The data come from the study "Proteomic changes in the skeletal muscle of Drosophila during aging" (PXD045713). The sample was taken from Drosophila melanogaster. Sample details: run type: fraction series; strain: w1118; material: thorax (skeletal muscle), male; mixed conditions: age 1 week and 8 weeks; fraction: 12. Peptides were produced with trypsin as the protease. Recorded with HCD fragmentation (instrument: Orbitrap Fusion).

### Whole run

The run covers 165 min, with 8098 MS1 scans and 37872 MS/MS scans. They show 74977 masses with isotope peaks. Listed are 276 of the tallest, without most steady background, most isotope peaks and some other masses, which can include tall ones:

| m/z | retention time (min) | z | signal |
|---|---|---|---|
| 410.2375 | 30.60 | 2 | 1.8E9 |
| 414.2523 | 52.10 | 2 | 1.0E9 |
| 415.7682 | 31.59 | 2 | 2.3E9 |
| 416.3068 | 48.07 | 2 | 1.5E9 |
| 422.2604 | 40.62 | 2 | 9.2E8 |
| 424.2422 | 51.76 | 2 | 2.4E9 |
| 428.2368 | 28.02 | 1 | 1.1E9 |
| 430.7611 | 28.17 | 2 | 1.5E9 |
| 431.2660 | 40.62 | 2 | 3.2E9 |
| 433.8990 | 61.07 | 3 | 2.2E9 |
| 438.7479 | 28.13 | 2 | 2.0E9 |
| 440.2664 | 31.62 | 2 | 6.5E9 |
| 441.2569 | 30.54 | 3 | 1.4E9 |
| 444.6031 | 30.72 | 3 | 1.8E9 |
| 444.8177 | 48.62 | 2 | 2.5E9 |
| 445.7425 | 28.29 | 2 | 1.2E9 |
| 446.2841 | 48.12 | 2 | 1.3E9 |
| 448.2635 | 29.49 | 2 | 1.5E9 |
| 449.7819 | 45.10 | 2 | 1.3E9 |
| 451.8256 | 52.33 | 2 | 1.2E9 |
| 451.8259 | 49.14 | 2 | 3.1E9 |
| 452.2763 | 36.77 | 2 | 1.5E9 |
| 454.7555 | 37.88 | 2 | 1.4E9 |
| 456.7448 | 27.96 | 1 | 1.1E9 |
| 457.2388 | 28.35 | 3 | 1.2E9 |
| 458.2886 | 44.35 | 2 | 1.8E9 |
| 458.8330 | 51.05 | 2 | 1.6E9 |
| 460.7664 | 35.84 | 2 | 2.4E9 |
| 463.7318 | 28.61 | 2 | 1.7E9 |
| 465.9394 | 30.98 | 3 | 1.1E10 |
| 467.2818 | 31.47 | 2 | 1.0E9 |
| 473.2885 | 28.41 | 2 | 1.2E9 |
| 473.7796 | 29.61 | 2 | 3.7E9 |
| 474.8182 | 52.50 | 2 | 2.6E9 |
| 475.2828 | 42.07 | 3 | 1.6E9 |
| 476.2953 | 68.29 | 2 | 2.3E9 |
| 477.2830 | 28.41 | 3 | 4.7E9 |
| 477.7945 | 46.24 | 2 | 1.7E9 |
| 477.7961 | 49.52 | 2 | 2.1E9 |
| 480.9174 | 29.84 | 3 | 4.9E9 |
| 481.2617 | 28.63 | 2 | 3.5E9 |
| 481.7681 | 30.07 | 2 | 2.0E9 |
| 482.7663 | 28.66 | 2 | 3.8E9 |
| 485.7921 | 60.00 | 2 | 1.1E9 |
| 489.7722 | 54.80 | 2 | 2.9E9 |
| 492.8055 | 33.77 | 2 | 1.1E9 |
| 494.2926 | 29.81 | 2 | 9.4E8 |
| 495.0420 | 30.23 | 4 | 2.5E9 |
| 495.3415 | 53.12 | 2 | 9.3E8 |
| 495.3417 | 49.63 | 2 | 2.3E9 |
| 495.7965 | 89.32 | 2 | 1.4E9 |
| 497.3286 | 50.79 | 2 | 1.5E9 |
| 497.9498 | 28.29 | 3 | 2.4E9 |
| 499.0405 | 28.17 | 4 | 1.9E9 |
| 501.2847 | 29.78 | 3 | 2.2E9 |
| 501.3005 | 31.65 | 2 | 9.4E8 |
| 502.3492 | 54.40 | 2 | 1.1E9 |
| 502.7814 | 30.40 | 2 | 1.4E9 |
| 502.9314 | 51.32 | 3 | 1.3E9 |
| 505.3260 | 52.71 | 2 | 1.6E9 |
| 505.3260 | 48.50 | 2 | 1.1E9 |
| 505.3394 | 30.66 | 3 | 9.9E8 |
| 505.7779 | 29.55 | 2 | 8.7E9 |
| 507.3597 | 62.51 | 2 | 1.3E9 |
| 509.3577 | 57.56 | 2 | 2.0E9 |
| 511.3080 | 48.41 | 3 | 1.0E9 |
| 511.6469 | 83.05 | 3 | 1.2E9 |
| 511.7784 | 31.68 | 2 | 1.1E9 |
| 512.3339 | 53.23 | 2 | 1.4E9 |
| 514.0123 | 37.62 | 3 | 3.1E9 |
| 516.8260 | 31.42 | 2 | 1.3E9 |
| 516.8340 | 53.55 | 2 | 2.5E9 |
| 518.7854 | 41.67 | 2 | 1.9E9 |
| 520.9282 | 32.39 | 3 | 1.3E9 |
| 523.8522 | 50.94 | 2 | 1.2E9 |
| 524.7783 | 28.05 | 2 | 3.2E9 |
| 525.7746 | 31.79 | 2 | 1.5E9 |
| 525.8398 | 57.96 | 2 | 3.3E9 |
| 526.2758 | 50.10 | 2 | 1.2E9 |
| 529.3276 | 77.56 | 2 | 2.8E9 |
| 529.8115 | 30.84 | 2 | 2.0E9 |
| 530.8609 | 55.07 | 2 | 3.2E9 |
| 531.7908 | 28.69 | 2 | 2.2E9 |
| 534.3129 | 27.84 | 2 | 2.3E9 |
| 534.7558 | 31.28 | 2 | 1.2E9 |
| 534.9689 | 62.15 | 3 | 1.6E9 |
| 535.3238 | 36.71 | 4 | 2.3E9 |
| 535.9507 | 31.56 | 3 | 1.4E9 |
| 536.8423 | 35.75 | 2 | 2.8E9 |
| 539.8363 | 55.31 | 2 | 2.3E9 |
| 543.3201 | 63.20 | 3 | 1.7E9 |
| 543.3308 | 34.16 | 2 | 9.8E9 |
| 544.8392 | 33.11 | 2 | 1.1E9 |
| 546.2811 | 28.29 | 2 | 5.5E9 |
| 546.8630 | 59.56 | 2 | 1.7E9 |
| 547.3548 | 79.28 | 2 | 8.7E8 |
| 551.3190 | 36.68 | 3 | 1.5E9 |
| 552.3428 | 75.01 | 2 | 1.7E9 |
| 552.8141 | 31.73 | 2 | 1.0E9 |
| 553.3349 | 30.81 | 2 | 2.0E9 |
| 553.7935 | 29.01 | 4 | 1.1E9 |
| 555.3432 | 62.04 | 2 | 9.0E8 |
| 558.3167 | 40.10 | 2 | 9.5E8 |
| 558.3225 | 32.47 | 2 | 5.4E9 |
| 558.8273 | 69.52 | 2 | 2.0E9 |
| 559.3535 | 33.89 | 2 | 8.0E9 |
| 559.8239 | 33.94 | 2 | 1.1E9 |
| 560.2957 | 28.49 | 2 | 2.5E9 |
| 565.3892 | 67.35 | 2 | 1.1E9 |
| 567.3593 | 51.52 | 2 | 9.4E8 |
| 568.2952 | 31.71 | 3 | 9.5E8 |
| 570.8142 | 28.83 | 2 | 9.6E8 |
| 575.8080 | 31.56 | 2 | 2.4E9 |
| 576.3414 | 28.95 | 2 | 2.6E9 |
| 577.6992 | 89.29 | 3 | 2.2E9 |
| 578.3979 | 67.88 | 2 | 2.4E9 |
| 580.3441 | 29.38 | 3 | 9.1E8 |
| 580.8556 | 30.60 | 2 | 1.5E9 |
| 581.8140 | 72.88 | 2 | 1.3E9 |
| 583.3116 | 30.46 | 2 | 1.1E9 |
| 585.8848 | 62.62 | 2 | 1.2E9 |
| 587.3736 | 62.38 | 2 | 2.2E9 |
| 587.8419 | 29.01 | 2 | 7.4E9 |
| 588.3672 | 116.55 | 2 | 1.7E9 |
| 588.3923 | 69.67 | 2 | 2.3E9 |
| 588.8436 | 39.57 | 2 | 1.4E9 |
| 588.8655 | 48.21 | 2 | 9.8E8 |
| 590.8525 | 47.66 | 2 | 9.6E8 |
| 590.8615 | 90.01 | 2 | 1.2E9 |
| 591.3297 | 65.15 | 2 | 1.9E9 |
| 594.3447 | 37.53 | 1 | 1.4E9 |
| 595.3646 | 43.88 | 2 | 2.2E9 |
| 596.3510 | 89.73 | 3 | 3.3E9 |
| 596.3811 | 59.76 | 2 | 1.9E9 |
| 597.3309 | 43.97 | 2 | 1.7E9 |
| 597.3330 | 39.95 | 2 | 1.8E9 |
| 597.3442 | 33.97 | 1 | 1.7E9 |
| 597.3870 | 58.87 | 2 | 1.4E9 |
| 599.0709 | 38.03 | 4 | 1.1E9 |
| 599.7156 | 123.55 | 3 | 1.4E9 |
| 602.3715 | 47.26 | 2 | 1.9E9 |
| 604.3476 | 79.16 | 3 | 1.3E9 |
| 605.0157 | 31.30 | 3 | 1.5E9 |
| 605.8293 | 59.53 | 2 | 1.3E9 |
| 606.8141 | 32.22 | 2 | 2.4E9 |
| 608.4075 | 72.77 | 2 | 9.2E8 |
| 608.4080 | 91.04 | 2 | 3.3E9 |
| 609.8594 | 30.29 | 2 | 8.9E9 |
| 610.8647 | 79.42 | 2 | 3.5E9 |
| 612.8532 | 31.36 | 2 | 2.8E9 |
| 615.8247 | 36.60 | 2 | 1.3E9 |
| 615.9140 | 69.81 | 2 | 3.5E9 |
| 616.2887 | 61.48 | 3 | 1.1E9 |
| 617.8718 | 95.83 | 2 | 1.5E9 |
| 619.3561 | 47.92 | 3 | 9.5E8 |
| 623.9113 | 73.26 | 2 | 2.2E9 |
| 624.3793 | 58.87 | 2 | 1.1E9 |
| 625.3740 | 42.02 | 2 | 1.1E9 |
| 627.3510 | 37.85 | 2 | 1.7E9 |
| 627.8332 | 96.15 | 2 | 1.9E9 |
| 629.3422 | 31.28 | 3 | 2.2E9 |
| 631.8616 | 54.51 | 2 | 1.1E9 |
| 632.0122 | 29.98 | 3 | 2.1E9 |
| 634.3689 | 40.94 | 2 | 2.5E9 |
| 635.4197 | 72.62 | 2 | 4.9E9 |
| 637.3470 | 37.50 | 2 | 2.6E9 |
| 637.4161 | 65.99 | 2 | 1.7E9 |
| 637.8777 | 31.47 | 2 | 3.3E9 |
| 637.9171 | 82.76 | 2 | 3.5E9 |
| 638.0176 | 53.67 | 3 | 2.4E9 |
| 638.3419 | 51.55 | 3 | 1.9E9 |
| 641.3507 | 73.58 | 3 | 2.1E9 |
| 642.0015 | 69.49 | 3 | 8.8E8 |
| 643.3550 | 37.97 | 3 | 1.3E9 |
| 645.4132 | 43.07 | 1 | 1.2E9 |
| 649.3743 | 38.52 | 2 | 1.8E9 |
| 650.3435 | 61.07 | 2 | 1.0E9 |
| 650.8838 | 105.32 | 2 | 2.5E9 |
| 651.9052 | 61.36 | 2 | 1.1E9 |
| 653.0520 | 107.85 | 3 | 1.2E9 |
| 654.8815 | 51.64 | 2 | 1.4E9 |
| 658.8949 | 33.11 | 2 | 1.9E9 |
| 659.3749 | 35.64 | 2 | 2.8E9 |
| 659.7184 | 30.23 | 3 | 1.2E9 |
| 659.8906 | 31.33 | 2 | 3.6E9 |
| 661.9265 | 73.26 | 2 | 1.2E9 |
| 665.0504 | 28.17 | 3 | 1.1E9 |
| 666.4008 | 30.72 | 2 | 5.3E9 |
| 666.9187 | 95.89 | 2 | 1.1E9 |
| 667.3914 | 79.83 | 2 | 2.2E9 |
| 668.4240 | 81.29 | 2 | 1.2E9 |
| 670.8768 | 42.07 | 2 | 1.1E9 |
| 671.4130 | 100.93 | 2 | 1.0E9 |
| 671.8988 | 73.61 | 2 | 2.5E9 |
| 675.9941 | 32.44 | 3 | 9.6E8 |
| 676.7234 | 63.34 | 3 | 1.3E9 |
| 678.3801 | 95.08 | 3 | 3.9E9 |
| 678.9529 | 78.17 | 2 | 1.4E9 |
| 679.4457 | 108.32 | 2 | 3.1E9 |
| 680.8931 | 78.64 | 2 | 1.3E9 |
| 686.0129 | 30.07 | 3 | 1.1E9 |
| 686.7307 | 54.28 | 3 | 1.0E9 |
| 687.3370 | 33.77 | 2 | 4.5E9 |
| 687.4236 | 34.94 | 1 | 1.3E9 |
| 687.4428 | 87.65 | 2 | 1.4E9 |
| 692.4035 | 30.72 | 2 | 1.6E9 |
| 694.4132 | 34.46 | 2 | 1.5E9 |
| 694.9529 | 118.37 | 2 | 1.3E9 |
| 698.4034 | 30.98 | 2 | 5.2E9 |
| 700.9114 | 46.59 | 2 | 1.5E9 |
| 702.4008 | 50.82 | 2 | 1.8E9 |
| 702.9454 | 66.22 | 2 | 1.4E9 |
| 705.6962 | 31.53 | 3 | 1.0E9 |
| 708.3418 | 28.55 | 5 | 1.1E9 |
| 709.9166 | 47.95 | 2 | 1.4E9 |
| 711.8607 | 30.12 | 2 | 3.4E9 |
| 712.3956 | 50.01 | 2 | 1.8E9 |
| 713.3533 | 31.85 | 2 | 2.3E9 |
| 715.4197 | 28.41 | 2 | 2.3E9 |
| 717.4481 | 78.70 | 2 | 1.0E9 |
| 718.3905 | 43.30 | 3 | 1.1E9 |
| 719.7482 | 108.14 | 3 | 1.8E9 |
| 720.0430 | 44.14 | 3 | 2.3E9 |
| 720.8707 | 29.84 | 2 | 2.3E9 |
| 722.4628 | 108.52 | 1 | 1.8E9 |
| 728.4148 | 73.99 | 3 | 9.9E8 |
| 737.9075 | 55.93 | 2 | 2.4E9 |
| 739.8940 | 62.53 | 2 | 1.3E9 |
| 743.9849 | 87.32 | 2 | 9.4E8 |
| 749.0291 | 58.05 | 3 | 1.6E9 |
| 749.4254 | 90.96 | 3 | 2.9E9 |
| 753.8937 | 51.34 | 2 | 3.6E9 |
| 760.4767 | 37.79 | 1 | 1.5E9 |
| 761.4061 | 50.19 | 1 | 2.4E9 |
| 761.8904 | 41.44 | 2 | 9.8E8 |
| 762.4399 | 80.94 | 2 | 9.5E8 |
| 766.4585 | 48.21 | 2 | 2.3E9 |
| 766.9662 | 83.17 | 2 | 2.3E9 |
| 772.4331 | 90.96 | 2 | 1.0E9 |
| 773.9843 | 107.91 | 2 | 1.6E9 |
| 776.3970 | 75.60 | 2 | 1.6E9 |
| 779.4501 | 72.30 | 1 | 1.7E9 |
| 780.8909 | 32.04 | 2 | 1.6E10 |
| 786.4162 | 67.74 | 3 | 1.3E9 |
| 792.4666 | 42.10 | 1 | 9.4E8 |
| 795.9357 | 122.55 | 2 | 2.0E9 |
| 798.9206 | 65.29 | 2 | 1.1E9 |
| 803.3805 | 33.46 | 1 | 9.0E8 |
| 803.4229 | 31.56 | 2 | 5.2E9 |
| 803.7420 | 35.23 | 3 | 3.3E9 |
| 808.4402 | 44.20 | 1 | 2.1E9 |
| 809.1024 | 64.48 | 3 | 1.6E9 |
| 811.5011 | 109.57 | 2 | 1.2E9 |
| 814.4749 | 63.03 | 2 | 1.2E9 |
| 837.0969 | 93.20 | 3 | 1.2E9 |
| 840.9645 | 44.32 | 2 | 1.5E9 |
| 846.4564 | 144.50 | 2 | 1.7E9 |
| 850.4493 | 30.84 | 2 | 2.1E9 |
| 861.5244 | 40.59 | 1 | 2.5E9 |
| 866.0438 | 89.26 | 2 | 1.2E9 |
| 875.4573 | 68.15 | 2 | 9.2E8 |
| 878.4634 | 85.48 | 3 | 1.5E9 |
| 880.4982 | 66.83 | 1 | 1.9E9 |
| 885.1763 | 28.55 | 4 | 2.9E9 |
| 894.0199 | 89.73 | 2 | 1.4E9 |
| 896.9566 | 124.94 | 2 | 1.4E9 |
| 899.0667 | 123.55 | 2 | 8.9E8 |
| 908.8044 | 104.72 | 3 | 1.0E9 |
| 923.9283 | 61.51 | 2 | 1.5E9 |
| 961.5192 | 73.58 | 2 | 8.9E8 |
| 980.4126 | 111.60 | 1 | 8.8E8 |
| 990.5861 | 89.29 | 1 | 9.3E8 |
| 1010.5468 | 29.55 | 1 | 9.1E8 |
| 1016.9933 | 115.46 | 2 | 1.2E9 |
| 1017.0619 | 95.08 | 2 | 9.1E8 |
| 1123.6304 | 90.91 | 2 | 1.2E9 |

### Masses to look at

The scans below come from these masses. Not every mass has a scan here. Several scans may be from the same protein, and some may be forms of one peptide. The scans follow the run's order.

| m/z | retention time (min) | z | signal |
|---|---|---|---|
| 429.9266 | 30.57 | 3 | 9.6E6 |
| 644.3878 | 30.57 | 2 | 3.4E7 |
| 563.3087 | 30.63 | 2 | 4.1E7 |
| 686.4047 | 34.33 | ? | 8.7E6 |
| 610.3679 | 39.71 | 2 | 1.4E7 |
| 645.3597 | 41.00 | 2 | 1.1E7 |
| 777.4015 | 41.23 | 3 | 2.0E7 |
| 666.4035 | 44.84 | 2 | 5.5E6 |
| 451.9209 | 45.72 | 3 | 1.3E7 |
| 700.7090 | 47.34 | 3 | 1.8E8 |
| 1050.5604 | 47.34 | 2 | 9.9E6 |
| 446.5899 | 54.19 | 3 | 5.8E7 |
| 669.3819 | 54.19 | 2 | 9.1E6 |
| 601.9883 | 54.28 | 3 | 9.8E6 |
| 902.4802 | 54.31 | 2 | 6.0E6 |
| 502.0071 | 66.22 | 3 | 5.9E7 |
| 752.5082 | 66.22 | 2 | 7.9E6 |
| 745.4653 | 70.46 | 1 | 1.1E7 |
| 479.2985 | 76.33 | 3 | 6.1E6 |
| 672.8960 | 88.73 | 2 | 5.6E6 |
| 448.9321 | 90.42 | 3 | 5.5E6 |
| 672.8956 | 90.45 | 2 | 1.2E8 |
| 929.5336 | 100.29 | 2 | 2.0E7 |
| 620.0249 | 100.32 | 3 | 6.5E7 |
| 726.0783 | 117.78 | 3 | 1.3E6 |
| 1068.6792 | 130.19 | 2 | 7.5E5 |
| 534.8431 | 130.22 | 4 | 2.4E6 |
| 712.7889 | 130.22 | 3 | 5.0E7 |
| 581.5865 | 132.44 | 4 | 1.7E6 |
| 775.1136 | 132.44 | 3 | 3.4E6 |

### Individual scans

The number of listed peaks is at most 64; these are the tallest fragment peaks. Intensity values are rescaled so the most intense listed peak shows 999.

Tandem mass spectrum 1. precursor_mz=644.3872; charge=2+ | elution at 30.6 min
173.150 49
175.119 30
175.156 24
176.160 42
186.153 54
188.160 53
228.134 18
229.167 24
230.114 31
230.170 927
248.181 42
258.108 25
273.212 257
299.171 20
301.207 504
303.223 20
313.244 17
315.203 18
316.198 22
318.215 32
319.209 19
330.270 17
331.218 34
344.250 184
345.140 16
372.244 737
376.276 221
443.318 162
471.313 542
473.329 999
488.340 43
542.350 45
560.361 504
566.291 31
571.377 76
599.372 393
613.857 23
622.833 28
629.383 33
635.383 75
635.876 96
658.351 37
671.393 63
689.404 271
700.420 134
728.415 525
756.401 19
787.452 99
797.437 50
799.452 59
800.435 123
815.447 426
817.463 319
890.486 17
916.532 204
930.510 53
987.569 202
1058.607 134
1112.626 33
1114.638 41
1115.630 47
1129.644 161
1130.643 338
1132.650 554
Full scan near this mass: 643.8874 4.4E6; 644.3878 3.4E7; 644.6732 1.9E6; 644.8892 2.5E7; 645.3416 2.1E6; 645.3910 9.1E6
What each peak is:
376.276  y1
473.329  y2
560.361  y3
689.404  y4
817.463  y5
916.532  y6
987.569  y7
301.207  b1
372.244  b2
471.313  b3
599.372  b4
728.415  b5
815.447  b6
542.350  y3-H2O
671.393  y4-H2O
799.452  y5-H2O
800.435  y5-NH3
797.437  b6-H2O
273.212  a1
344.250  a2
443.318  a3
571.377  a4
700.420  a5
787.452  a6
635.383  p-H2O++
635.876  p-NH3++
228.134  VQ internal
230.114  QE-CO internal
258.108  QE internal
299.171  AVQ internal
345.140  QES internal
230.170  tag ion
Possible peptides: {"(+229.16)-AAVQESPK(+229.16)": 0.99}
From: FI22814p1 (CG12288-RA, S5NID7)

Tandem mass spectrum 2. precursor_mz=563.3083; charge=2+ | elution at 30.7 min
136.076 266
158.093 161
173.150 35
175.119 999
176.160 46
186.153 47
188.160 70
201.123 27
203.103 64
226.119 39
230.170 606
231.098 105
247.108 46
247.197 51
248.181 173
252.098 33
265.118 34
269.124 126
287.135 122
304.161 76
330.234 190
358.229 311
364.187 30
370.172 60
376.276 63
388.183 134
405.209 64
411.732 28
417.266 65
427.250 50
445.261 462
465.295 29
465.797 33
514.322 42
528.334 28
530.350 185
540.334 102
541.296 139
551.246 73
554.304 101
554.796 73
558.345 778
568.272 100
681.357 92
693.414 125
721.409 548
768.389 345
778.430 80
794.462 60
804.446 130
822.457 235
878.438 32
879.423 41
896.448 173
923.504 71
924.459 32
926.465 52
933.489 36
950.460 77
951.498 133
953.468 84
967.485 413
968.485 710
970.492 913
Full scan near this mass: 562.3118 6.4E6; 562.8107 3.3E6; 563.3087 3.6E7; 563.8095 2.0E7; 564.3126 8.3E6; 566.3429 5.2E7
What each peak is:
175.119  y1
304.161  y2
405.209  y3
568.272  y4
681.357  y5
768.389  y6
358.229  b1
445.261  b2
558.345  b3
721.409  b4
822.457  b5
951.498  b6
158.093  y1-NH3
287.135  y2-NH3
388.183  y3-NH3
551.246  y4-NH3
427.250  b2-H2O
540.334  b3-H2O
804.446  b5-H2O
933.489  b6-H2O
330.234  a1
417.266  a2
530.350  a3
693.414  a4
794.462  a5
923.504  a6
554.304  p-H2O++
554.796  p-NH3++
201.123  SI internal
203.103  TE-CO internal
231.098  TE internal
247.108  YT-H2O internal
265.118  YT internal
364.187  SIY internal
136.076  immonium Y
230.170  tag ion
Possible peptides: {"(+229.16)-QSIYTER": 0.65, "(+229.16)-QISYTER": 0.05}
These differ by one swap of neighbours.

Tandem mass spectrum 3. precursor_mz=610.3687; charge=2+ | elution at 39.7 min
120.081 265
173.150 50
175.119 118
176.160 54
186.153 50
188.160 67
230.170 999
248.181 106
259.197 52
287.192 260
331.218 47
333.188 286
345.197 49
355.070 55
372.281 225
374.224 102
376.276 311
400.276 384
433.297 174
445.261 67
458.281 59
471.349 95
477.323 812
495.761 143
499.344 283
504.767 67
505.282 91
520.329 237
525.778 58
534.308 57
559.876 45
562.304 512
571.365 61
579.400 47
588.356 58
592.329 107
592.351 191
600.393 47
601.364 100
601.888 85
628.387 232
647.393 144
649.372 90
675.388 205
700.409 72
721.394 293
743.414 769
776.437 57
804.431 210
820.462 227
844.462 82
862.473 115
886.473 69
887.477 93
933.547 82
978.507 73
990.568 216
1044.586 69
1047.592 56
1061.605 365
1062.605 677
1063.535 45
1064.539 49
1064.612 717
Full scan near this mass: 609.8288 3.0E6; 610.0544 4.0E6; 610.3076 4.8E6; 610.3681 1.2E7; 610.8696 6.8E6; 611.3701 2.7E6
What each peak is:
376.276  y1
477.323  y2
592.351  y3
721.394  y4
820.462  y5
933.547  y6
287.192  b1
400.276  b2
499.344  b3
628.387  b4
743.414  b5
844.462  b6
259.197  a1
372.281  a2
471.349  a3
600.393  a4
601.364  p-H2O++
230.170  tag ion
Possible peptides: {"(+229.16)-GLVEDTK(+229.16)": 0.99}
From: Uncharacterized protein, isoform G (CG14261, A0A0B4LHR8)

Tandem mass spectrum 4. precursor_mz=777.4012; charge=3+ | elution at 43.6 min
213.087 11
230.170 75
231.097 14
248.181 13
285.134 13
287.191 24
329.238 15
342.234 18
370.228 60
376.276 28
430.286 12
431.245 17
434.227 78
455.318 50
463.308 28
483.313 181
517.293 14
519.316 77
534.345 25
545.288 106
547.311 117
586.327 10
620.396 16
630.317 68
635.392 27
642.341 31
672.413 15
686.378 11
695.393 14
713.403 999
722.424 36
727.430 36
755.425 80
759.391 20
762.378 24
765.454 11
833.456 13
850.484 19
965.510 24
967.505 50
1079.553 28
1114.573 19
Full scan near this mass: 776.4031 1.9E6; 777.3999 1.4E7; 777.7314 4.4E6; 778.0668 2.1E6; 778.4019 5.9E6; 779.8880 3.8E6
What each peak is:
376.276  y1
463.308  y2
534.345  y3
635.392  y4
722.424  y5
850.484  y6
965.510  y7
1079.553  y8
431.245  b2
545.288  b3
642.341  b4
755.425  b5
967.505  b7
1114.573  b8
833.456  y6-NH3
517.293  a3
727.430  a5
230.170  tag ion
Possible peptides: {"(+229.16)-SNNPIPDFHNDQSTASK(+229.16)": 0.99}
From: Lateral signaling target protein 2 homolog (Dmel\CG3632, Q7YU03)

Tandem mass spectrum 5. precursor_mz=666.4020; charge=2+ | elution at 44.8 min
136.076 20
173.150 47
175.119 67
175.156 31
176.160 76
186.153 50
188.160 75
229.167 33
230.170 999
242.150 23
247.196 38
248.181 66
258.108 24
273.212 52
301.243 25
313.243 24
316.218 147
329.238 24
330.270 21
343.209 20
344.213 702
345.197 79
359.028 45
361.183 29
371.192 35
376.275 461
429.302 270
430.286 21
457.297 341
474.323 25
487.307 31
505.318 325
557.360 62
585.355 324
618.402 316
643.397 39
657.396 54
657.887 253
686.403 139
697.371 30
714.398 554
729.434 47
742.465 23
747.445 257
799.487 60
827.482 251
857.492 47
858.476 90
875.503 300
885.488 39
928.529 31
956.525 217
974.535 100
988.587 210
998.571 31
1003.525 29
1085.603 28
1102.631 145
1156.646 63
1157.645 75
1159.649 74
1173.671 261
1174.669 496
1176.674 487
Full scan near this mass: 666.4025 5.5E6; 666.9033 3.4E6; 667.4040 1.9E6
What each peak is:
376.275  y1
505.318  y2
618.402  y3
747.445  y4
875.503  y5
988.587  y6
344.213  b2
457.297  b3
585.355  b4
714.398  b5
827.482  b6
956.525  b7
487.307  y2-H2O
729.434  y4-H2O
857.492  y5-H2O
858.476  y5-NH3
697.371  b5-NH3
316.218  a2
429.302  a3
557.360  a4
686.403  a5
799.487  a6
928.529  a7
657.396  p-H2O++
657.887  p-NH3++
242.150  LQ internal
258.108  QE internal
371.192  LQE internal
230.170  tag ion
Possible peptides: {"(+229.16)-GGLQELEK(+229.16)": 0.99}
From: MIP05602p (Spn31A, Q9VL44)

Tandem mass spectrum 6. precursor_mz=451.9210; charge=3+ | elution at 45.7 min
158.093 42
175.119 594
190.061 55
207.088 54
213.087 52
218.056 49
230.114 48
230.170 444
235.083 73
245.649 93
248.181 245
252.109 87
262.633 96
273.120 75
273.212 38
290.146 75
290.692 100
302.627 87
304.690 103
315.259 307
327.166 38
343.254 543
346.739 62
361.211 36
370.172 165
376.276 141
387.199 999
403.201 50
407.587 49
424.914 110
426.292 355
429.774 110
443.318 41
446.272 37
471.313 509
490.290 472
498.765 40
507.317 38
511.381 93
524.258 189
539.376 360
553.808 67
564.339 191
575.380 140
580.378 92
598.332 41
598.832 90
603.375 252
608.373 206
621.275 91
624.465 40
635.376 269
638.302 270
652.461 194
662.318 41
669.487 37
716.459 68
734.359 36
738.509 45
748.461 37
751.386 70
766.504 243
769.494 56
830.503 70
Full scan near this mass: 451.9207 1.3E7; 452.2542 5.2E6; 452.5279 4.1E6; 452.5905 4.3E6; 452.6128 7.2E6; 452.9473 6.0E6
What each peak is:
175.119  y1
290.146  y2
387.199  y3
524.258  y4
262.633  y4++
638.302  y5
751.386  y6
343.254  b1
490.290  b2
603.375  b3
716.459  b4
830.503  b5
158.093  y1-NH3
273.120  y2-NH3
370.172  y3-NH3
621.275  y5-NH3
734.359  y6-NH3
426.292  b2-CH4SO
539.376  b3-CH4SO
652.461  b4-CH4SO
766.504  b5-CH4SO
315.259  a1
575.380  a3
213.087  PD internal
252.109  NH internal
230.170  tag ion
Possible peptides: {"(+229.16)-IM(+15.99)LLNHPDR": 0.99}
From: Mitochondrial import inner membrane translocase subunit TIM14 (Tim14, Q9VTJ8)

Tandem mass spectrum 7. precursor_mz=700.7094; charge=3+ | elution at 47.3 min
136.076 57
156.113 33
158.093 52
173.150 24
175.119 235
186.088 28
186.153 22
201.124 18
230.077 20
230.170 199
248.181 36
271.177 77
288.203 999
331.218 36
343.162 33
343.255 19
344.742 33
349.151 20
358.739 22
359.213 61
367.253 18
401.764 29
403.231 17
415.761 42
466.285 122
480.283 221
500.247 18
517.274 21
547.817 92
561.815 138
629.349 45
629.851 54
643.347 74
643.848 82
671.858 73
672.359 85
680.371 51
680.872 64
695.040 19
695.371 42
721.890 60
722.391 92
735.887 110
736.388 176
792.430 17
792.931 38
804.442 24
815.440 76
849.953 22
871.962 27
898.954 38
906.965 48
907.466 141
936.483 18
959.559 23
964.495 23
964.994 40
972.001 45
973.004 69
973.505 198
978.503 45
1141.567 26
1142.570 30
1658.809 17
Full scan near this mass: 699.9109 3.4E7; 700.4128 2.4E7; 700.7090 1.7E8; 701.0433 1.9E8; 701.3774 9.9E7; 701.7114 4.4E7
What each peak is:
175.119  y1
288.203  y2
403.231  y3
517.274  y4
815.440  y7
978.503  y8
1141.567  y9
359.213  b1
358.739  b2++
415.761  b3++
959.559  b4
480.283  b4++
561.815  b5++
643.347  b6++
671.858  b7++
735.887  b8++
792.430  b9++
906.965  b11++
158.093  y1-NH3
271.177  y2-NH3
500.247  y4-NH3
331.218  a1
695.040  p-NH3+++
186.088  GQ internal
230.077  ND internal
343.162  LND internal
349.151  YGQ internal
136.076  immonium Y
230.170  tag ion
643.848  b6++ iso1
672.359  b7++ iso1
695.371  p-NH3+++ iso1
736.388  b8++ iso1
1142.570  y9 iso1
Possible peptides: {"(+229.16)-EK(+229.16)NEYYGQLNDLR": 0.99}
From: Isoform BABDB of Myosin heavy chain, muscle (Mhc, P05661-3) (or a close relative)

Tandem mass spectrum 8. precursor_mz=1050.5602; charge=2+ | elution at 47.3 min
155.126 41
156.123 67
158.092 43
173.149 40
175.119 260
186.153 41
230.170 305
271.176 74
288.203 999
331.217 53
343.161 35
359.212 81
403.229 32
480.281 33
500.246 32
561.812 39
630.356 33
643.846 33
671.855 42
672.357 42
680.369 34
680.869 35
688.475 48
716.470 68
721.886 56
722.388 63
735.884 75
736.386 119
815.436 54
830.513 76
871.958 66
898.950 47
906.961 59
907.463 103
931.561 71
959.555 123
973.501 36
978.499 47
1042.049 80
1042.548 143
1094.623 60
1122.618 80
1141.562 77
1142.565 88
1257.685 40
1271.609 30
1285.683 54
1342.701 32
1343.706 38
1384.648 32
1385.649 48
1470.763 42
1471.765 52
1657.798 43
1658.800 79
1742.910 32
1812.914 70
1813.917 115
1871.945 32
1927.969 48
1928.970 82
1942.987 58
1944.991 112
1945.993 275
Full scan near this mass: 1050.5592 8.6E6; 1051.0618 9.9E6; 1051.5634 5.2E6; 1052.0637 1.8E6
The same neutral mass as scan 7, in a different charge state and at about the same time. Recurring here: that scan's b8++, b11++, y1, y2, y3, y7, y8 and y9.
What each peak is:
175.119  y1
288.203  y2
403.229  y3
630.356  y5
815.436  y7
978.499  y8
1141.562  y9
1384.648  y11
359.212  b1
716.470  b2
830.513  b3
959.555  b4
1122.618  b5
1285.683  b6
1342.701  b7
671.855  b7++
1470.763  b8
735.884  b8++
1812.914  b11
906.961  b11++
158.092  y1-NH3
271.176  y2-NH3
500.246  y4-NH3
331.217  a1
688.475  a2
931.561  a4
1094.623  a5
1257.685  a6
1042.049  p-NH3++
343.161  LND internal
230.170  tag ion
672.357  b7++ iso1
736.386  b8++ iso1
907.463  b11++ iso1
1042.548  p-NH3++ iso1
1142.565  y9 iso1
1343.706  b7 iso1
1385.649  y11 iso1
1471.765  b8 iso1
1813.917  b11 iso1
Possible peptides: {"(+229.16)-EK(+229.16)NEYYGQLNDLR": 0.99}
From: Isoform BABDB of Myosin heavy chain, muscle (Mhc, P05661-3) (or a close relative)

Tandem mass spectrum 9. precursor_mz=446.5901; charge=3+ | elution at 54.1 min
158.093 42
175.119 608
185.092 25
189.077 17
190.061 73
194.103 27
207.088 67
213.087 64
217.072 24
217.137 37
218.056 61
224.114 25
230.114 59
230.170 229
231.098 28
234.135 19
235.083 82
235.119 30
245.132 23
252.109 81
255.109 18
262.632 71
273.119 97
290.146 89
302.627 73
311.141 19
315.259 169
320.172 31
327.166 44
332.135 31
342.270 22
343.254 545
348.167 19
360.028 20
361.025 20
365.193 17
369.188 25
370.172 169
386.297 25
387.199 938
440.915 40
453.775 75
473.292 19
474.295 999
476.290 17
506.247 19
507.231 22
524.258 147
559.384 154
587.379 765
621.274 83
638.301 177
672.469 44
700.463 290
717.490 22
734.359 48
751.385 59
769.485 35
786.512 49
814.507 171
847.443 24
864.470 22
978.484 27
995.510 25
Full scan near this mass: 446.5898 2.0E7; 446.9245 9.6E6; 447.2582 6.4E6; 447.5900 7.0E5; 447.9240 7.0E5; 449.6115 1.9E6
Relative to scan 6, this peptide measures about 15.99 Da lighter. Recurring here: that scan's b1, y1, y2, y3, y4, y4++, y5 and y6. Shifted by that mass: scan 6's b2 to 474.295, b3 to 587.379, b4 to 700.463, b5 to 814.507.
What each peak is:
175.119  y1
290.146  y2
387.199  y3
194.103  y3++
524.258  y4
262.632  y4++
638.301  y5
751.385  y6
864.470  y7
995.510  y8
343.254  b1
474.295  b2
587.379  b3
700.463  b4
814.507  b5
476.290  b6++
158.093  y1-NH3
273.119  y2-NH3
369.188  y3-H2O
370.172  y3-NH3
506.247  y4-H2O
507.231  y4-NH3
621.274  y5-NH3
311.141  y5-NH3++
734.359  y6-NH3
847.443  y7-NH3
978.484  y8-NH3
315.259  a1
559.384  a3
672.469  a4
786.512  a5
440.915  p-NH3+++
185.092  PD-CO internal
213.087  PD internal
217.137  ML-CO internal
224.114  NH-CO internal
235.119  HP internal
245.132  ML internal
252.109  NH internal
365.193  LNH internal
230.170  tag ion
Possible peptides: {"(+229.16)-IMLLNHPDR": 0.99}
From: Mitochondrial import inner membrane translocase subunit TIM14 (Tim14, Q9VTJ8)

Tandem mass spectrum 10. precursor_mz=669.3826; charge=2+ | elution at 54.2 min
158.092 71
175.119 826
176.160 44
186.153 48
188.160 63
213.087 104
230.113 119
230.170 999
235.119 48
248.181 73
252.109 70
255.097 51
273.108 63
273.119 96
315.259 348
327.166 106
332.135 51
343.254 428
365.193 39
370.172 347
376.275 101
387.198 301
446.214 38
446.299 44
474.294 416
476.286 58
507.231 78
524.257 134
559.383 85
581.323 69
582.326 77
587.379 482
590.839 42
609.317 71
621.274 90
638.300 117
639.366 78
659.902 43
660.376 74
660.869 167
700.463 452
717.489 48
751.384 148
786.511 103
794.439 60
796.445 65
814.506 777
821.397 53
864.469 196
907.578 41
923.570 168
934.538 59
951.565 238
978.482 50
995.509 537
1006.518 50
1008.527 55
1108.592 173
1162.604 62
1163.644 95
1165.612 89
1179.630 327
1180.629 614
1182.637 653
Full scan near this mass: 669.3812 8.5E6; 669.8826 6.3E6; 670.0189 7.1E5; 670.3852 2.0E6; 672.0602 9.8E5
The same neutral mass as scan 9, in a different charge state and at about the same time. Shared peaks include scan 9's b6++, y1, y3, y4, y5, y6, y7 and y8.
What each peak is:
175.119  y1
387.198  y3
524.257  y4
638.300  y5
751.384  y6
864.469  y7
995.509  y8
343.254  b1
474.294  b2
587.379  b3
700.463  b4
814.506  b5
951.565  b6
476.286  b6++
1163.644  b8
582.326  b8++
158.092  y1-NH3
273.119  y2-NH3
370.172  y3-NH3
507.231  y4-NH3
621.274  y5-NH3
978.482  y8-NH3
934.538  b6-NH3
315.259  a1
446.299  a2
559.383  a3
786.511  a5
923.570  a6
660.376  p-H2O++
660.869  p-NH3++
213.087  PD internal
235.119  HP internal
252.109  NH internal
365.193  LNH internal
230.170  tag ion
Possible peptides: {"(+229.16)-IMLLNHPDR": 0.99}
From: Mitochondrial import inner membrane translocase subunit TIM14 (Tim14, Q9VTJ8)

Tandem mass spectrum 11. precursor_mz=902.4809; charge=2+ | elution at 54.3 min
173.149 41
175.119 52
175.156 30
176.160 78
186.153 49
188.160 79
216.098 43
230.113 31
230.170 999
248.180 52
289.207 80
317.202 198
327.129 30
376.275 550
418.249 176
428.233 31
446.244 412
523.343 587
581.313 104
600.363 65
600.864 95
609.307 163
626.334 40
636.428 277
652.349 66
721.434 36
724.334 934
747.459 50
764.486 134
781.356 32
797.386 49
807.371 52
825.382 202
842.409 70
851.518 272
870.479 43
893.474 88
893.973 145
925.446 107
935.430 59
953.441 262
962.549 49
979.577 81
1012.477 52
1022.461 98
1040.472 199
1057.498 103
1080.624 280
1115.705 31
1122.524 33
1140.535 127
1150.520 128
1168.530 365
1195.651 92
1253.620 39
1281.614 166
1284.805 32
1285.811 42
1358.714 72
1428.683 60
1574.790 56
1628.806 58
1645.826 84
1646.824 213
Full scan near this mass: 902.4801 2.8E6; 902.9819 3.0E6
What each peak is:
376.275  y1
523.343  y2
636.428  y3
764.486  y4
851.518  y5
979.577  y6
1080.624  y7
1195.651  y8
1358.714  y9
317.202  b1
446.244  b2
609.307  b3
724.334  b4
825.382  b5
953.441  b6
1040.472  b7
1168.530  b8
1281.614  b9
1428.683  b10
747.459  y4-NH3
962.549  y6-NH3
428.233  b2-H2O
807.371  b5-H2O
935.430  b6-H2O
1022.461  b7-H2O
1150.520  b8-H2O
289.207  a1
418.249  a2
581.313  a3
797.386  a5
925.446  a6
1012.477  a7
1140.535  a8
1253.620  a9
893.474  p-H2O++
893.973  p-NH3++
216.098  QS internal
230.113  TQ internal
230.170  tag ion
Possible peptides: {"(+229.16)-SEYDTQSQIFK(+229.16)": 0.99}
From: FI14705p (CG5376-RA, F3YDD3)

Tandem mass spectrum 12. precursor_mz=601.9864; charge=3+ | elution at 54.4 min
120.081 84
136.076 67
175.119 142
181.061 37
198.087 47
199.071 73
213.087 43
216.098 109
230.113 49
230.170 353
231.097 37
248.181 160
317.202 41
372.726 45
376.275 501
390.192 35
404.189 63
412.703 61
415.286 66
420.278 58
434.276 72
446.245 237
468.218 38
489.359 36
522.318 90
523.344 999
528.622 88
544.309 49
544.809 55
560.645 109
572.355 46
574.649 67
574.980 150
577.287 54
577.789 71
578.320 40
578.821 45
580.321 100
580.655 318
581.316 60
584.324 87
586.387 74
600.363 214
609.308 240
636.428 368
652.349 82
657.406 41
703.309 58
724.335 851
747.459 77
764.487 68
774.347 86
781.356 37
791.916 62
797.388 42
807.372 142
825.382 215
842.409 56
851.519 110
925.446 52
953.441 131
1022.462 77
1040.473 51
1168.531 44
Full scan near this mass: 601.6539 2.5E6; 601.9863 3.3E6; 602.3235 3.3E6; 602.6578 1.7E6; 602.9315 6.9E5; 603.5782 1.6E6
Same neutral mass as scan 11, at another charge and at about the same time. Recurring here: that scan's b6, b7, b8, y1, y2, y3, y4 and y5.
What each peak is:
376.275  y1
523.344  y2
636.428  y3
764.487  y4
851.519  y5
317.202  b1
446.245  b2
609.308  b3
724.335  b4
825.382  b5
953.441  b6
1040.473  b7
1168.531  b8
747.459  y4-NH3
807.372  b5-H2O
1022.462  b7-H2O
581.316  a3
797.388  a5
925.446  a6
198.087  QS-H2O internal
216.098  QS internal
230.113  TQ internal
120.081  immonium F
136.076  immonium Y
230.170  tag ion
Possible peptides: {"(+229.16)-SEYDTQSQIFK(+229.16)": 0.99}
From: FI14705p (CG5376-RA, F3YDD3)

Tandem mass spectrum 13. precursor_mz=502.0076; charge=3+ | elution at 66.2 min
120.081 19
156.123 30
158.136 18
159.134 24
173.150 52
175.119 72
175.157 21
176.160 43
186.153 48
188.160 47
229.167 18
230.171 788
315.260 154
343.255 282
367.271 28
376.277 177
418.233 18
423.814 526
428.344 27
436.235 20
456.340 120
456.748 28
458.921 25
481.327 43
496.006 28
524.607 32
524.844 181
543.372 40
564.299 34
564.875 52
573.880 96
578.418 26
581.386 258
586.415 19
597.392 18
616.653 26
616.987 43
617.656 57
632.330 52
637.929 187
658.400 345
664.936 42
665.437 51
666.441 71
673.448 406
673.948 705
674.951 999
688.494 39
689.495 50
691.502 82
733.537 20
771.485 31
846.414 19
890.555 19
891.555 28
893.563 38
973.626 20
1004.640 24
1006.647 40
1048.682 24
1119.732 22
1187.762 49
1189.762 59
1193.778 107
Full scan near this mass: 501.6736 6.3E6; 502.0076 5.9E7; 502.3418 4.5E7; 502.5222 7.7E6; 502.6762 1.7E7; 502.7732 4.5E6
What each peak is:
376.277  y1
733.537  y2
367.271  y2++
423.814  y3++
481.327  y4++
1048.682  y5
524.844  y5++
581.386  y6++
343.255  b1
456.340  b2
543.372  b3
658.400  b4
771.485  b5
564.875  b6++
315.260  a1
428.344  a2
496.006  p-H2O+++
230.171  tag ion
Possible peptides: {"(+229.16)-LISDLK(+229.16)K(+229.16)": 0.99}
From: Acetyl-coenzyme A synthetase (AcCoAS, Q9VP61)

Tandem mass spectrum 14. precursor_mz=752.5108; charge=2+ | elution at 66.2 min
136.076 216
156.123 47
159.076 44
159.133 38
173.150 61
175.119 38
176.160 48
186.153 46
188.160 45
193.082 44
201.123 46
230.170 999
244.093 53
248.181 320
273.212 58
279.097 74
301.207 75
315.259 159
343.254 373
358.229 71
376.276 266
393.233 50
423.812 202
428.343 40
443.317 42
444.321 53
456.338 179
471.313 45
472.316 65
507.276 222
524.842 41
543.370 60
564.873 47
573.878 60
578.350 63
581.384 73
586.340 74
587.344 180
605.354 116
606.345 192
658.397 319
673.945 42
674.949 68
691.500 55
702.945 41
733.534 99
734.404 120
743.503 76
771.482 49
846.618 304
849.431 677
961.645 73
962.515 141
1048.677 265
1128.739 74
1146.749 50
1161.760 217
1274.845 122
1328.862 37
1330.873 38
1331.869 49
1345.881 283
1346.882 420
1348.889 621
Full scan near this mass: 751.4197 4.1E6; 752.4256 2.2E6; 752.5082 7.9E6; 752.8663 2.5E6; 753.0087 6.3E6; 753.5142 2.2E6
Same neutral mass as scan 13, in a different charge state and at about the same time. The peaks in common include scan 13's b4, b5, b6++, y1, y2, y5, y5++ and y6++.
What each peak is:
376.276  y1
733.534  y2
846.618  y3
961.645  y4
1048.677  y5
524.842  y5++
1161.760  y6
581.384  y6++
343.254  b1
456.338  b2
543.370  b3
658.397  b4
771.482  b5
1128.739  b6
564.873  b6++
472.316  y4-H2O++
315.259  a1
428.343  a2
743.503  p-H2O++
230.170  tag ion
Possible peptides: {"(+229.16)-LISDLK(+229.16)K(+229.16)": 0.99}
From: Acetyl-coenzyme A synthetase (AcCoAS, Q9VP61)

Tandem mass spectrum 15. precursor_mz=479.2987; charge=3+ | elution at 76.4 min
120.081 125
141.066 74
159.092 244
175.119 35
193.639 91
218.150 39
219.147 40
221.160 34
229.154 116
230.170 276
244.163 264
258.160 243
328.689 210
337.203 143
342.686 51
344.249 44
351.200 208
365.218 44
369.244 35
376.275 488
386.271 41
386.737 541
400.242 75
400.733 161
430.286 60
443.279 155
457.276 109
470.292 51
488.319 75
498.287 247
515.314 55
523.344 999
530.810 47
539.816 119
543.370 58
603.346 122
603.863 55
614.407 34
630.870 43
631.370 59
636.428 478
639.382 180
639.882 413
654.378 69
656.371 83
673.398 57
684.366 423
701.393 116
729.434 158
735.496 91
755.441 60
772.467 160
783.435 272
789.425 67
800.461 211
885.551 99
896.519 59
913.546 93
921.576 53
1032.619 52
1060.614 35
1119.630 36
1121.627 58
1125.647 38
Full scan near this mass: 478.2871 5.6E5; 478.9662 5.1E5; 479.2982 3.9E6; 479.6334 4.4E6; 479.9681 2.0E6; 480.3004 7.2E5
What each peak is:
376.275  y1
523.344  y2
636.428  y3
735.496  y4
921.576  y5
386.271  b1
193.639  b1++
515.314  b2
258.160  b2++
701.393  b3
351.200  b3++
800.461  b4
400.733  b4++
913.546  b5
457.276  b5++
1060.614  b6
530.810  b6++
498.287  b2-NH3
684.366  b3-NH3
342.686  b3-NH3++
783.435  b4-NH3
896.519  b5-NH3
673.398  a3
772.467  a4
885.551  a5
1032.619  a6
120.081  immonium F
159.092  immonium W
230.170  tag ion
Possible peptides: {"(+229.16)-REWVIFK(+229.16)": 0.99}
From: Sodium-dependent nutrient amino acid transporter 1 (NAAT1, Q9W4C5)

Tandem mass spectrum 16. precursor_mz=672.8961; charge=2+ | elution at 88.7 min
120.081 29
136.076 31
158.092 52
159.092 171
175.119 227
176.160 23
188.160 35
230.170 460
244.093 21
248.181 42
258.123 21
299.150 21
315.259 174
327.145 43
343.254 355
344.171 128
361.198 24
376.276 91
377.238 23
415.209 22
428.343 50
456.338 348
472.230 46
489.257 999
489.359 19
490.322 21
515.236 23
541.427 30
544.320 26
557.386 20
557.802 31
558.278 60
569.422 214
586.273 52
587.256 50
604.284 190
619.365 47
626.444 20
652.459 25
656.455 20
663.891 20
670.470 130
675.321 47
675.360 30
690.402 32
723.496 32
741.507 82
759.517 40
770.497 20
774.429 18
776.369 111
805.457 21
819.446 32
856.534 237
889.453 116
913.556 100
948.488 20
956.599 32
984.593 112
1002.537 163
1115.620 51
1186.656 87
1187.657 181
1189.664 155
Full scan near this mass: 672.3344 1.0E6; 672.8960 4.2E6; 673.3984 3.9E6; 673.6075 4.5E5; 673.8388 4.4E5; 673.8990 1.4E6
What each peak is:
175.119  y1
361.198  y2
489.257  y4
604.284  y5
675.321  y6
776.369  y7
889.453  y8
1002.537  y9
343.254  b1
456.338  b2
569.422  b3
670.470  b4
741.507  b5
856.534  b6
913.556  b7
984.593  b8
158.092  y1-NH3
344.171  y2-NH3
415.209  y3-NH3
472.230  y4-NH3
586.273  y5-H2O
587.256  y5-NH3
652.459  b4-H2O
723.496  b5-H2O
315.259  a1
428.343  a2
541.427  a3
956.599  a8
663.891  p-H2O++
244.093  ADG internal
258.123  AW internal
159.092  immonium W
230.170  tag ion
Possible peptides: {"(+229.16)-LLITADGAWR": 0.99}
From: Acetyl-coenzyme A synthetase (AcCoAS, Q9VP61)

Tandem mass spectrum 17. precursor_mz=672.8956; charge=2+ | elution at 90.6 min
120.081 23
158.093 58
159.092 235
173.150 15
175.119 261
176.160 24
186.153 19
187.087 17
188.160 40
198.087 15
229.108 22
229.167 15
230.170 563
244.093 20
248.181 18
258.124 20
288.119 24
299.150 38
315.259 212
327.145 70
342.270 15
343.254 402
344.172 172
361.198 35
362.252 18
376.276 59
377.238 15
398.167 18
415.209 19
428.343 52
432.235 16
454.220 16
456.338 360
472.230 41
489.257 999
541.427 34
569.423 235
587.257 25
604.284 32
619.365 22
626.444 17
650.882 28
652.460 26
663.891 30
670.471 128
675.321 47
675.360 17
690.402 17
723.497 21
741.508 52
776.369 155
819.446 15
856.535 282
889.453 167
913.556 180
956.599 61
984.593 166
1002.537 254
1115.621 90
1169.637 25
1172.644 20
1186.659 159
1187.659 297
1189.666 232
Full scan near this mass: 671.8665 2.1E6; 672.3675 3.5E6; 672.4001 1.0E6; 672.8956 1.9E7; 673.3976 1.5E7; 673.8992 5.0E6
Same precursor as scan 16, but 2 min later. Shared peaks include that scan's y1, y2, y4, y5, y6, y7, y8 and y9.
What each peak is:
175.119  y1
361.198  y2
432.235  y3
489.257  y4
604.284  y5
675.321  y6
776.369  y7
889.453  y8
1002.537  y9
343.254  b1
456.338  b2
569.423  b3
670.471  b4
741.508  b5
856.535  b6
913.556  b7
984.593  b8
158.093  y1-NH3
344.172  y2-NH3
415.209  y3-NH3
472.230  y4-NH3
587.257  y5-NH3
652.460  b4-H2O
723.497  b5-H2O
315.259  a1
428.343  a2
541.427  a3
956.599  a8
663.891  p-H2O++
244.093  ADG internal
258.124  AW internal
288.119  TAD internal
159.092  immonium W
230.170  tag ion
Possible peptides: {"(+229.16)-LLITADGAWR": 0.99}
From: Acetyl-coenzyme A synthetase (AcCoAS, Q9VP61)

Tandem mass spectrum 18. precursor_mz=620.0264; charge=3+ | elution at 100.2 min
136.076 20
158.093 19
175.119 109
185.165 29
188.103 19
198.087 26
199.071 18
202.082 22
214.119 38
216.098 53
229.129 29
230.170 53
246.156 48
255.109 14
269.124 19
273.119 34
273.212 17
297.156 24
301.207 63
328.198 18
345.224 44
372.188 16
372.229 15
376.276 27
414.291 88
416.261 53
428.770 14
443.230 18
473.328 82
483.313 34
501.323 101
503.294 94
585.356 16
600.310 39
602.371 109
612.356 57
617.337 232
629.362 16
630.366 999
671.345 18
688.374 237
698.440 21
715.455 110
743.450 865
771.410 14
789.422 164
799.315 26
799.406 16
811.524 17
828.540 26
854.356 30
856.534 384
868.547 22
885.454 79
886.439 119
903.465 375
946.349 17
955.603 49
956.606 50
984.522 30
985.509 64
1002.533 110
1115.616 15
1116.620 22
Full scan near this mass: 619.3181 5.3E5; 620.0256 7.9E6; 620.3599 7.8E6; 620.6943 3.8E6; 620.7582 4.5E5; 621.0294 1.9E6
What each peak is:
175.119  y1
246.156  y2
345.224  y3
416.261  y4
503.294  y5
617.337  y6
688.374  y7
789.422  y8
903.465  y9
1002.533  y10
1115.616  y11
301.207  b1
414.291  b2
501.323  b3
630.366  b4
743.450  b5
856.534  b6
955.603  b7
158.093  y1-NH3
229.129  y2-NH3
328.198  y3-NH3
600.310  y6-NH3
671.345  y7-NH3
771.410  y8-H2O
885.454  y9-H2O
886.439  y9-NH3
443.230  y9-H2O++
984.522  y10-H2O
985.509  y10-NH3
483.313  b3-H2O
612.356  b4-H2O
273.212  a1
473.328  a3
602.371  a4
715.455  a5
828.540  a6
188.103  NT-CO internal
198.087  NT-H2O internal
202.082  NS internal
214.119  VN internal
216.098  NT internal
255.109  ANS-H2O internal
273.119  ANS internal
372.188  NSAV internal
230.170  tag ion
956.606  b7 iso1
Possible peptides: {"(+229.16)-ALSEILVNTANSAVAR": 0.99}
From: Importin subunit beta (Fs(2)Ket, O18388)

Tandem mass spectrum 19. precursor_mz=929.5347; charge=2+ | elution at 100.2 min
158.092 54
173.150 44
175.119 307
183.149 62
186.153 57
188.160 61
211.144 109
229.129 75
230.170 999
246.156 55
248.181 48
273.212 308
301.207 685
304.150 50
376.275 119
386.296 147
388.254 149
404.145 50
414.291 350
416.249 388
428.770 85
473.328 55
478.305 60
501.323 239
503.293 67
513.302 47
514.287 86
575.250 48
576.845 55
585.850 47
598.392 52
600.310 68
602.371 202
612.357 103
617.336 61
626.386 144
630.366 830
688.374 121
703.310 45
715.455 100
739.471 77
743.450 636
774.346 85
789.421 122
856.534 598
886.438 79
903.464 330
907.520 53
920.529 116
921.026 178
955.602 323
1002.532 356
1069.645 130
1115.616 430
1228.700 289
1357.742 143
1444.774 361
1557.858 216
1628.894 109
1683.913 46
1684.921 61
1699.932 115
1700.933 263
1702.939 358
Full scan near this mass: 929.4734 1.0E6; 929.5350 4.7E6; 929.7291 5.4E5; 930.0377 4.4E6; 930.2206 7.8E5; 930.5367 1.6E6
The same neutral mass as scan 18, in a different charge state and at about the same time. The peaks in common include that scan's y2, y5, y6, y7, y8, y9, y10 and y11.
What each peak is:
175.119  y1
246.156  y2
503.293  y5
617.336  y6
688.374  y7
789.421  y8
903.464  y9
1002.532  y10
1115.616  y11
1228.700  y12
1357.742  y13
1444.774  y14
1557.858  y15
301.207  b1
414.291  b2
501.323  b3
630.366  b4
743.450  b5
856.534  b6
955.602  b7
1069.645  b8
158.092  y1-NH3
229.129  y2-NH3
600.310  y6-NH3
886.438  y9-NH3
612.357  b4-H2O
273.212  a1
386.296  a2
473.328  a3
602.371  a4
715.455  a5
920.529  p-H2O++
921.026  p-NH3++
230.170  tag ion
Possible peptides: {"(+229.16)-ALSEILVNTANSAVAR": 0.99}
From: Importin subunit beta (Fs(2)Ket, O18388)

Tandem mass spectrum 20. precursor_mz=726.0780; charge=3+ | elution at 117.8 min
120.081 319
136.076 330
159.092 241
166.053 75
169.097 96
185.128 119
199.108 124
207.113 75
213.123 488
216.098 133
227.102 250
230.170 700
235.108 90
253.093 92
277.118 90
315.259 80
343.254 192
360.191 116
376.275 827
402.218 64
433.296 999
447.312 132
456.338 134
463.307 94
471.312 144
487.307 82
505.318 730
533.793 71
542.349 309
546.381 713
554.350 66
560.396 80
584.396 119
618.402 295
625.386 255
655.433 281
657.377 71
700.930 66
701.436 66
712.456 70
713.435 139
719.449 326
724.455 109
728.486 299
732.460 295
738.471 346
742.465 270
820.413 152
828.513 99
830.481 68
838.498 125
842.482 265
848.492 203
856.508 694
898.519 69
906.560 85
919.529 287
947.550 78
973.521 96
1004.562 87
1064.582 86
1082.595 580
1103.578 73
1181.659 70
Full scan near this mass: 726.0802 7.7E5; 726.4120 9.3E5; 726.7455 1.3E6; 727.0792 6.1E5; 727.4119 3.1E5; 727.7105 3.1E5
What each peak is:
376.275  y1
433.296  y2
546.381  y3
732.460  y4
947.550  y6
343.254  b1
471.312  b2
542.349  b3
655.433  b4
742.465  b5
856.508  b6
1082.595  b8
724.455  b5-H2O
838.498  b6-H2O
315.259  a1
828.513  a6
185.128  AL internal
199.108  PE-CO internal
207.113  FS-CO internal
216.098  SQ internal
227.102  PE internal
235.108  FS internal
277.118  EF internal
120.081  immonium F
159.092  immonium W
230.170  tag ion
Possible peptides: {"(+229.16)-LQALSNPEFSQWIGK(+229.16)": 0.99}
From: MIP06863p (C0PUZ2)

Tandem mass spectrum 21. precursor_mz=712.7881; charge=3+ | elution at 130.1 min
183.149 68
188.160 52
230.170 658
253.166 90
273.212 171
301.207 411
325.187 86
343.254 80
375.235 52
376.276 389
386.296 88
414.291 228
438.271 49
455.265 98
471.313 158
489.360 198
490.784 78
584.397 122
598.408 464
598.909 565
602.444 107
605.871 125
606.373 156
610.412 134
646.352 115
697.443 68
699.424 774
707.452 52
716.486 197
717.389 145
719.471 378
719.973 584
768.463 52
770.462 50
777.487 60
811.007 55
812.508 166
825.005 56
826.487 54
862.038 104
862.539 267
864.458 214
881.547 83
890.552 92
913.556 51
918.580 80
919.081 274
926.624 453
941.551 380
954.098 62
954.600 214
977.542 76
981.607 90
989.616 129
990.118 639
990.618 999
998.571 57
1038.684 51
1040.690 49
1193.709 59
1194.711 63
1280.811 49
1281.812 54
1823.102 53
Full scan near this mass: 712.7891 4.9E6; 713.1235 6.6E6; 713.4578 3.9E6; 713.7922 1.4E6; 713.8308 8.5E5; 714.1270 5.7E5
What each peak is:
376.276  y1
489.360  y2
602.444  y3
716.486  y4
926.624  y6
598.408  y8++
719.471  y10++
862.038  y13++
918.580  y14++
301.207  b1
414.291  b2
471.313  b3
584.397  b4
699.424  b5
812.508  b6
941.551  b7
605.871  b9++
1193.709  b9-NH3
273.212  a1
386.296  a2
913.556  a7
325.187  PIN internal
438.271  PINL internal
230.170  tag ion
598.909  y8++ iso1
606.373  b9++ iso1
719.973  y10++ iso1
1194.711  b9-NH3 iso1
Possible peptides: {"(+229.16)-AIGLDLELRPINLLK(+229.16)": 0.99}
From: MIP15314p (CG16936-RA, D2NUG2)

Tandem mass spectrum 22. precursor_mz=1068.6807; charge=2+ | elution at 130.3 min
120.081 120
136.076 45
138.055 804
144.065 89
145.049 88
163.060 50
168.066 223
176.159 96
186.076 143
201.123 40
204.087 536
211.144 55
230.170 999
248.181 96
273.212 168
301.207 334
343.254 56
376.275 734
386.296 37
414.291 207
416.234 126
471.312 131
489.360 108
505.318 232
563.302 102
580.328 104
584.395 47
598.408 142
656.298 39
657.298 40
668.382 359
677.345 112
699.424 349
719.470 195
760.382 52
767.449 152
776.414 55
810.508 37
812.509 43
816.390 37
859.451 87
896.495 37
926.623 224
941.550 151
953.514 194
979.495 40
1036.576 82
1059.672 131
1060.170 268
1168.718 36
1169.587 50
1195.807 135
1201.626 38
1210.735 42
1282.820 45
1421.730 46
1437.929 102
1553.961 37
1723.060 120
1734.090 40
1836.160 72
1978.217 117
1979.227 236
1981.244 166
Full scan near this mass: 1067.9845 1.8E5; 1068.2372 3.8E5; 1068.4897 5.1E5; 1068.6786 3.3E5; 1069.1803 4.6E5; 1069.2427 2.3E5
The same neutral mass as scan 21, at another charge and at about the same time. The peaks in common include scan 21's b5, b6, b7, y1, y2, y6, y8++ and y10++.
What each peak is:
376.275  y1
489.360  y2
926.623  y6
1195.807  y8
598.408  y8++
1437.929  y10
719.470  y10++
1723.060  y13
1836.160  y14
301.207  b1
414.291  b2
471.312  b3
584.395  b4
699.424  b5
812.509  b6
941.550  b7
1210.735  b9
273.212  a1
386.296  a2
1059.672  p-H2O++
1060.170  p-NH3++
230.170  tag ion
Possible peptides: {"(+229.16)-AIGLDLELRPINLLK(+229.16)": 0.99}
From: MIP15314p (CG16936-RA, D2NUG2)

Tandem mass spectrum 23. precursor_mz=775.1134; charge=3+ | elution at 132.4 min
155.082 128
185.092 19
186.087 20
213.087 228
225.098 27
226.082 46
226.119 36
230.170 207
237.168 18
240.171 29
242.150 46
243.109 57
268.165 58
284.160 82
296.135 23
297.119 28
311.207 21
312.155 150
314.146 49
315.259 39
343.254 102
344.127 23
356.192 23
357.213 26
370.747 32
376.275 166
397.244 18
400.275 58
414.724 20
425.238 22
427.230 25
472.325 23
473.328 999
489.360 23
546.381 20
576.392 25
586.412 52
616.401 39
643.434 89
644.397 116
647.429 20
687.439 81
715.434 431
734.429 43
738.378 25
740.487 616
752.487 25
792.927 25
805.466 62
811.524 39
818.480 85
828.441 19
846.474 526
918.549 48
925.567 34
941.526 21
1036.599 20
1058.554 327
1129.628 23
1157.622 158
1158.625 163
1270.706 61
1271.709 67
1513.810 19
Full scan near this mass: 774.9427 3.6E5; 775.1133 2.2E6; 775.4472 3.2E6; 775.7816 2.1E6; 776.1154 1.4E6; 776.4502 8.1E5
What each peak is:
376.275  y1
473.328  y2
237.168  y2++
586.412  y3
643.434  y4
740.487  y5
370.747  y5++
811.524  y6
925.567  y7
343.254  b1
400.275  b2
644.397  b4
715.434  b5
846.474  b6
1058.554  b8
1157.622  b9
1270.706  b10
1036.599  y8-NH3
315.259  a1
616.401  a4
687.439  a5
818.480  a6
1129.628  a9
155.082  GP internal
185.092  PD-CO internal
186.087  NA internal
213.087  PD internal
226.119  APG internal
242.150  IQ internal
243.109  QN internal
268.165  PGL internal
312.155  PDV internal
314.146  QNA internal
344.127  MPD internal
356.192  IQN internal
425.238  PDVI internal
427.230  IQNA internal
230.170  tag ion
1158.625  b9 iso1
1271.709  b10 iso1
Possible peptides: {"(+229.16)-IGPFAMPDVIQNAPGLPK(+229.16)": 0.99}
From: Acetyl-coenzyme A synthetase (AcCoAS, Q9VP61)

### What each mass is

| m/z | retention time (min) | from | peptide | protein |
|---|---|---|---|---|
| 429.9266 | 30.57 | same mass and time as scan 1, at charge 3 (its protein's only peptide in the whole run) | (+229.16)-AAVQESPK(+229.16) | FI22814p1 (S5NID7) (rests on one peptide) |
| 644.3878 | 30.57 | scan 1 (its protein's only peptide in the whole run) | (+229.16)-AAVQESPK(+229.16) | FI22814p1 (S5NID7) (rests on one peptide) |
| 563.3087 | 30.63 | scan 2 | (+229.16)-QSIYTER (uncertain) | - |
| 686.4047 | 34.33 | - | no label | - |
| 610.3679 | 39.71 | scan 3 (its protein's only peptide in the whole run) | (+229.16)-GLVEDTK(+229.16) | Uncharacterized protein, isoform G (A0A0B4LHR8) (rests on one peptide) |
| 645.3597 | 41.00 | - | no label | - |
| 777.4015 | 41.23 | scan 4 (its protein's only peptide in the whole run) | (+229.16)-SNNPIPDFHNDQSTASK(+229.16) | Lateral signaling target protein 2 homolog (Q7YU03) (rests on one peptide) |
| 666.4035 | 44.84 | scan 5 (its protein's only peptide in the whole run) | (+229.16)-GGLQELEK(+229.16) | Spn31A (rests on one peptide) |
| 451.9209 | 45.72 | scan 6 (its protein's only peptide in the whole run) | (+229.16)-IM(+15.99)LLNHPDR | Tim14 (rests on one peptide) |
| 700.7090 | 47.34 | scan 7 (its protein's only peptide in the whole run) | (+229.16)-EK(+229.16)NEYYGQLNDLR | Mhc (or a close relative) (rests on one peptide) |
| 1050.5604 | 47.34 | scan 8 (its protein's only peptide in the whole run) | (+229.16)-EK(+229.16)NEYYGQLNDLR | Mhc (or a close relative) (rests on one peptide) |
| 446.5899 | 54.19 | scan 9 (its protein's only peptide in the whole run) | (+229.16)-IMLLNHPDR | Tim14 (rests on one peptide) |
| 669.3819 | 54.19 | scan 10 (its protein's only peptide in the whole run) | (+229.16)-IMLLNHPDR | Tim14 (rests on one peptide) |
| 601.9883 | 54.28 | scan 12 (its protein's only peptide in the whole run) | (+229.16)-SEYDTQSQIFK(+229.16) | FI14705p (F3YDD3) (rests on one peptide) |
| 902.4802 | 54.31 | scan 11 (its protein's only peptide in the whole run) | (+229.16)-SEYDTQSQIFK(+229.16) | FI14705p (F3YDD3) (rests on one peptide) |
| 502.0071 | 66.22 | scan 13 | (+229.16)-LISDLK(+229.16)K(+229.16) | AcCoAS |
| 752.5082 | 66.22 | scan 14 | (+229.16)-LISDLK(+229.16)K(+229.16) | AcCoAS |
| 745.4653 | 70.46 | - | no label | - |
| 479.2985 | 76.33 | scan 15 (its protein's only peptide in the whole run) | (+229.16)-REWVIFK(+229.16) | NAAT1 (rests on one peptide) |
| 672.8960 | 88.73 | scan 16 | (+229.16)-LLITADGAWR | AcCoAS |
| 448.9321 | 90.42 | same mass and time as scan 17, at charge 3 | (+229.16)-LLITADGAWR | AcCoAS |
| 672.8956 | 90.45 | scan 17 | (+229.16)-LLITADGAWR | AcCoAS |
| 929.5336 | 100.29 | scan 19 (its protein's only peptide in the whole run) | (+229.16)-ALSEILVNTANSAVAR | Fs(2)Ket (rests on one peptide) |
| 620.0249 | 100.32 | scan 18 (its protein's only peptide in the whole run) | (+229.16)-ALSEILVNTANSAVAR | Fs(2)Ket (rests on one peptide) |
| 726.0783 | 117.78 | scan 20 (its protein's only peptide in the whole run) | (+229.16)-LQALSNPEFSQWIGK(+229.16) | MIP06863p (C0PUZ2) (rests on one peptide) |
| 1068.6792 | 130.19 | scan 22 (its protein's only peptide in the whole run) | (+229.16)-AIGLDLELRPINLLK(+229.16) | MIP15314p (D2NUG2) (rests on one peptide) |
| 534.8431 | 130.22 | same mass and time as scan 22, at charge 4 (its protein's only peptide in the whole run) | (+229.16)-AIGLDLELRPINLLK(+229.16) | MIP15314p (D2NUG2) (rests on one peptide) |
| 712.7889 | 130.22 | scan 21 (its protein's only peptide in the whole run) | (+229.16)-AIGLDLELRPINLLK(+229.16) | MIP15314p (D2NUG2) (rests on one peptide) |
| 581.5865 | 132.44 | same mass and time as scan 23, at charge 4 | (+229.16)-IGPFAMPDVIQNAPGLPK(+229.16) | AcCoAS |
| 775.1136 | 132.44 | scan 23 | (+229.16)-IGPFAMPDVIQNAPGLPK(+229.16) | AcCoAS |

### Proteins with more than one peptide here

- Scans 13, 14, 16, 17 and 23: 3 peptides of Acetyl-coenzyme A synthetase (AcCoAS, Q9VP61). These scans cover residues 190-199, 596-602 and 608-625 of its 670 residues.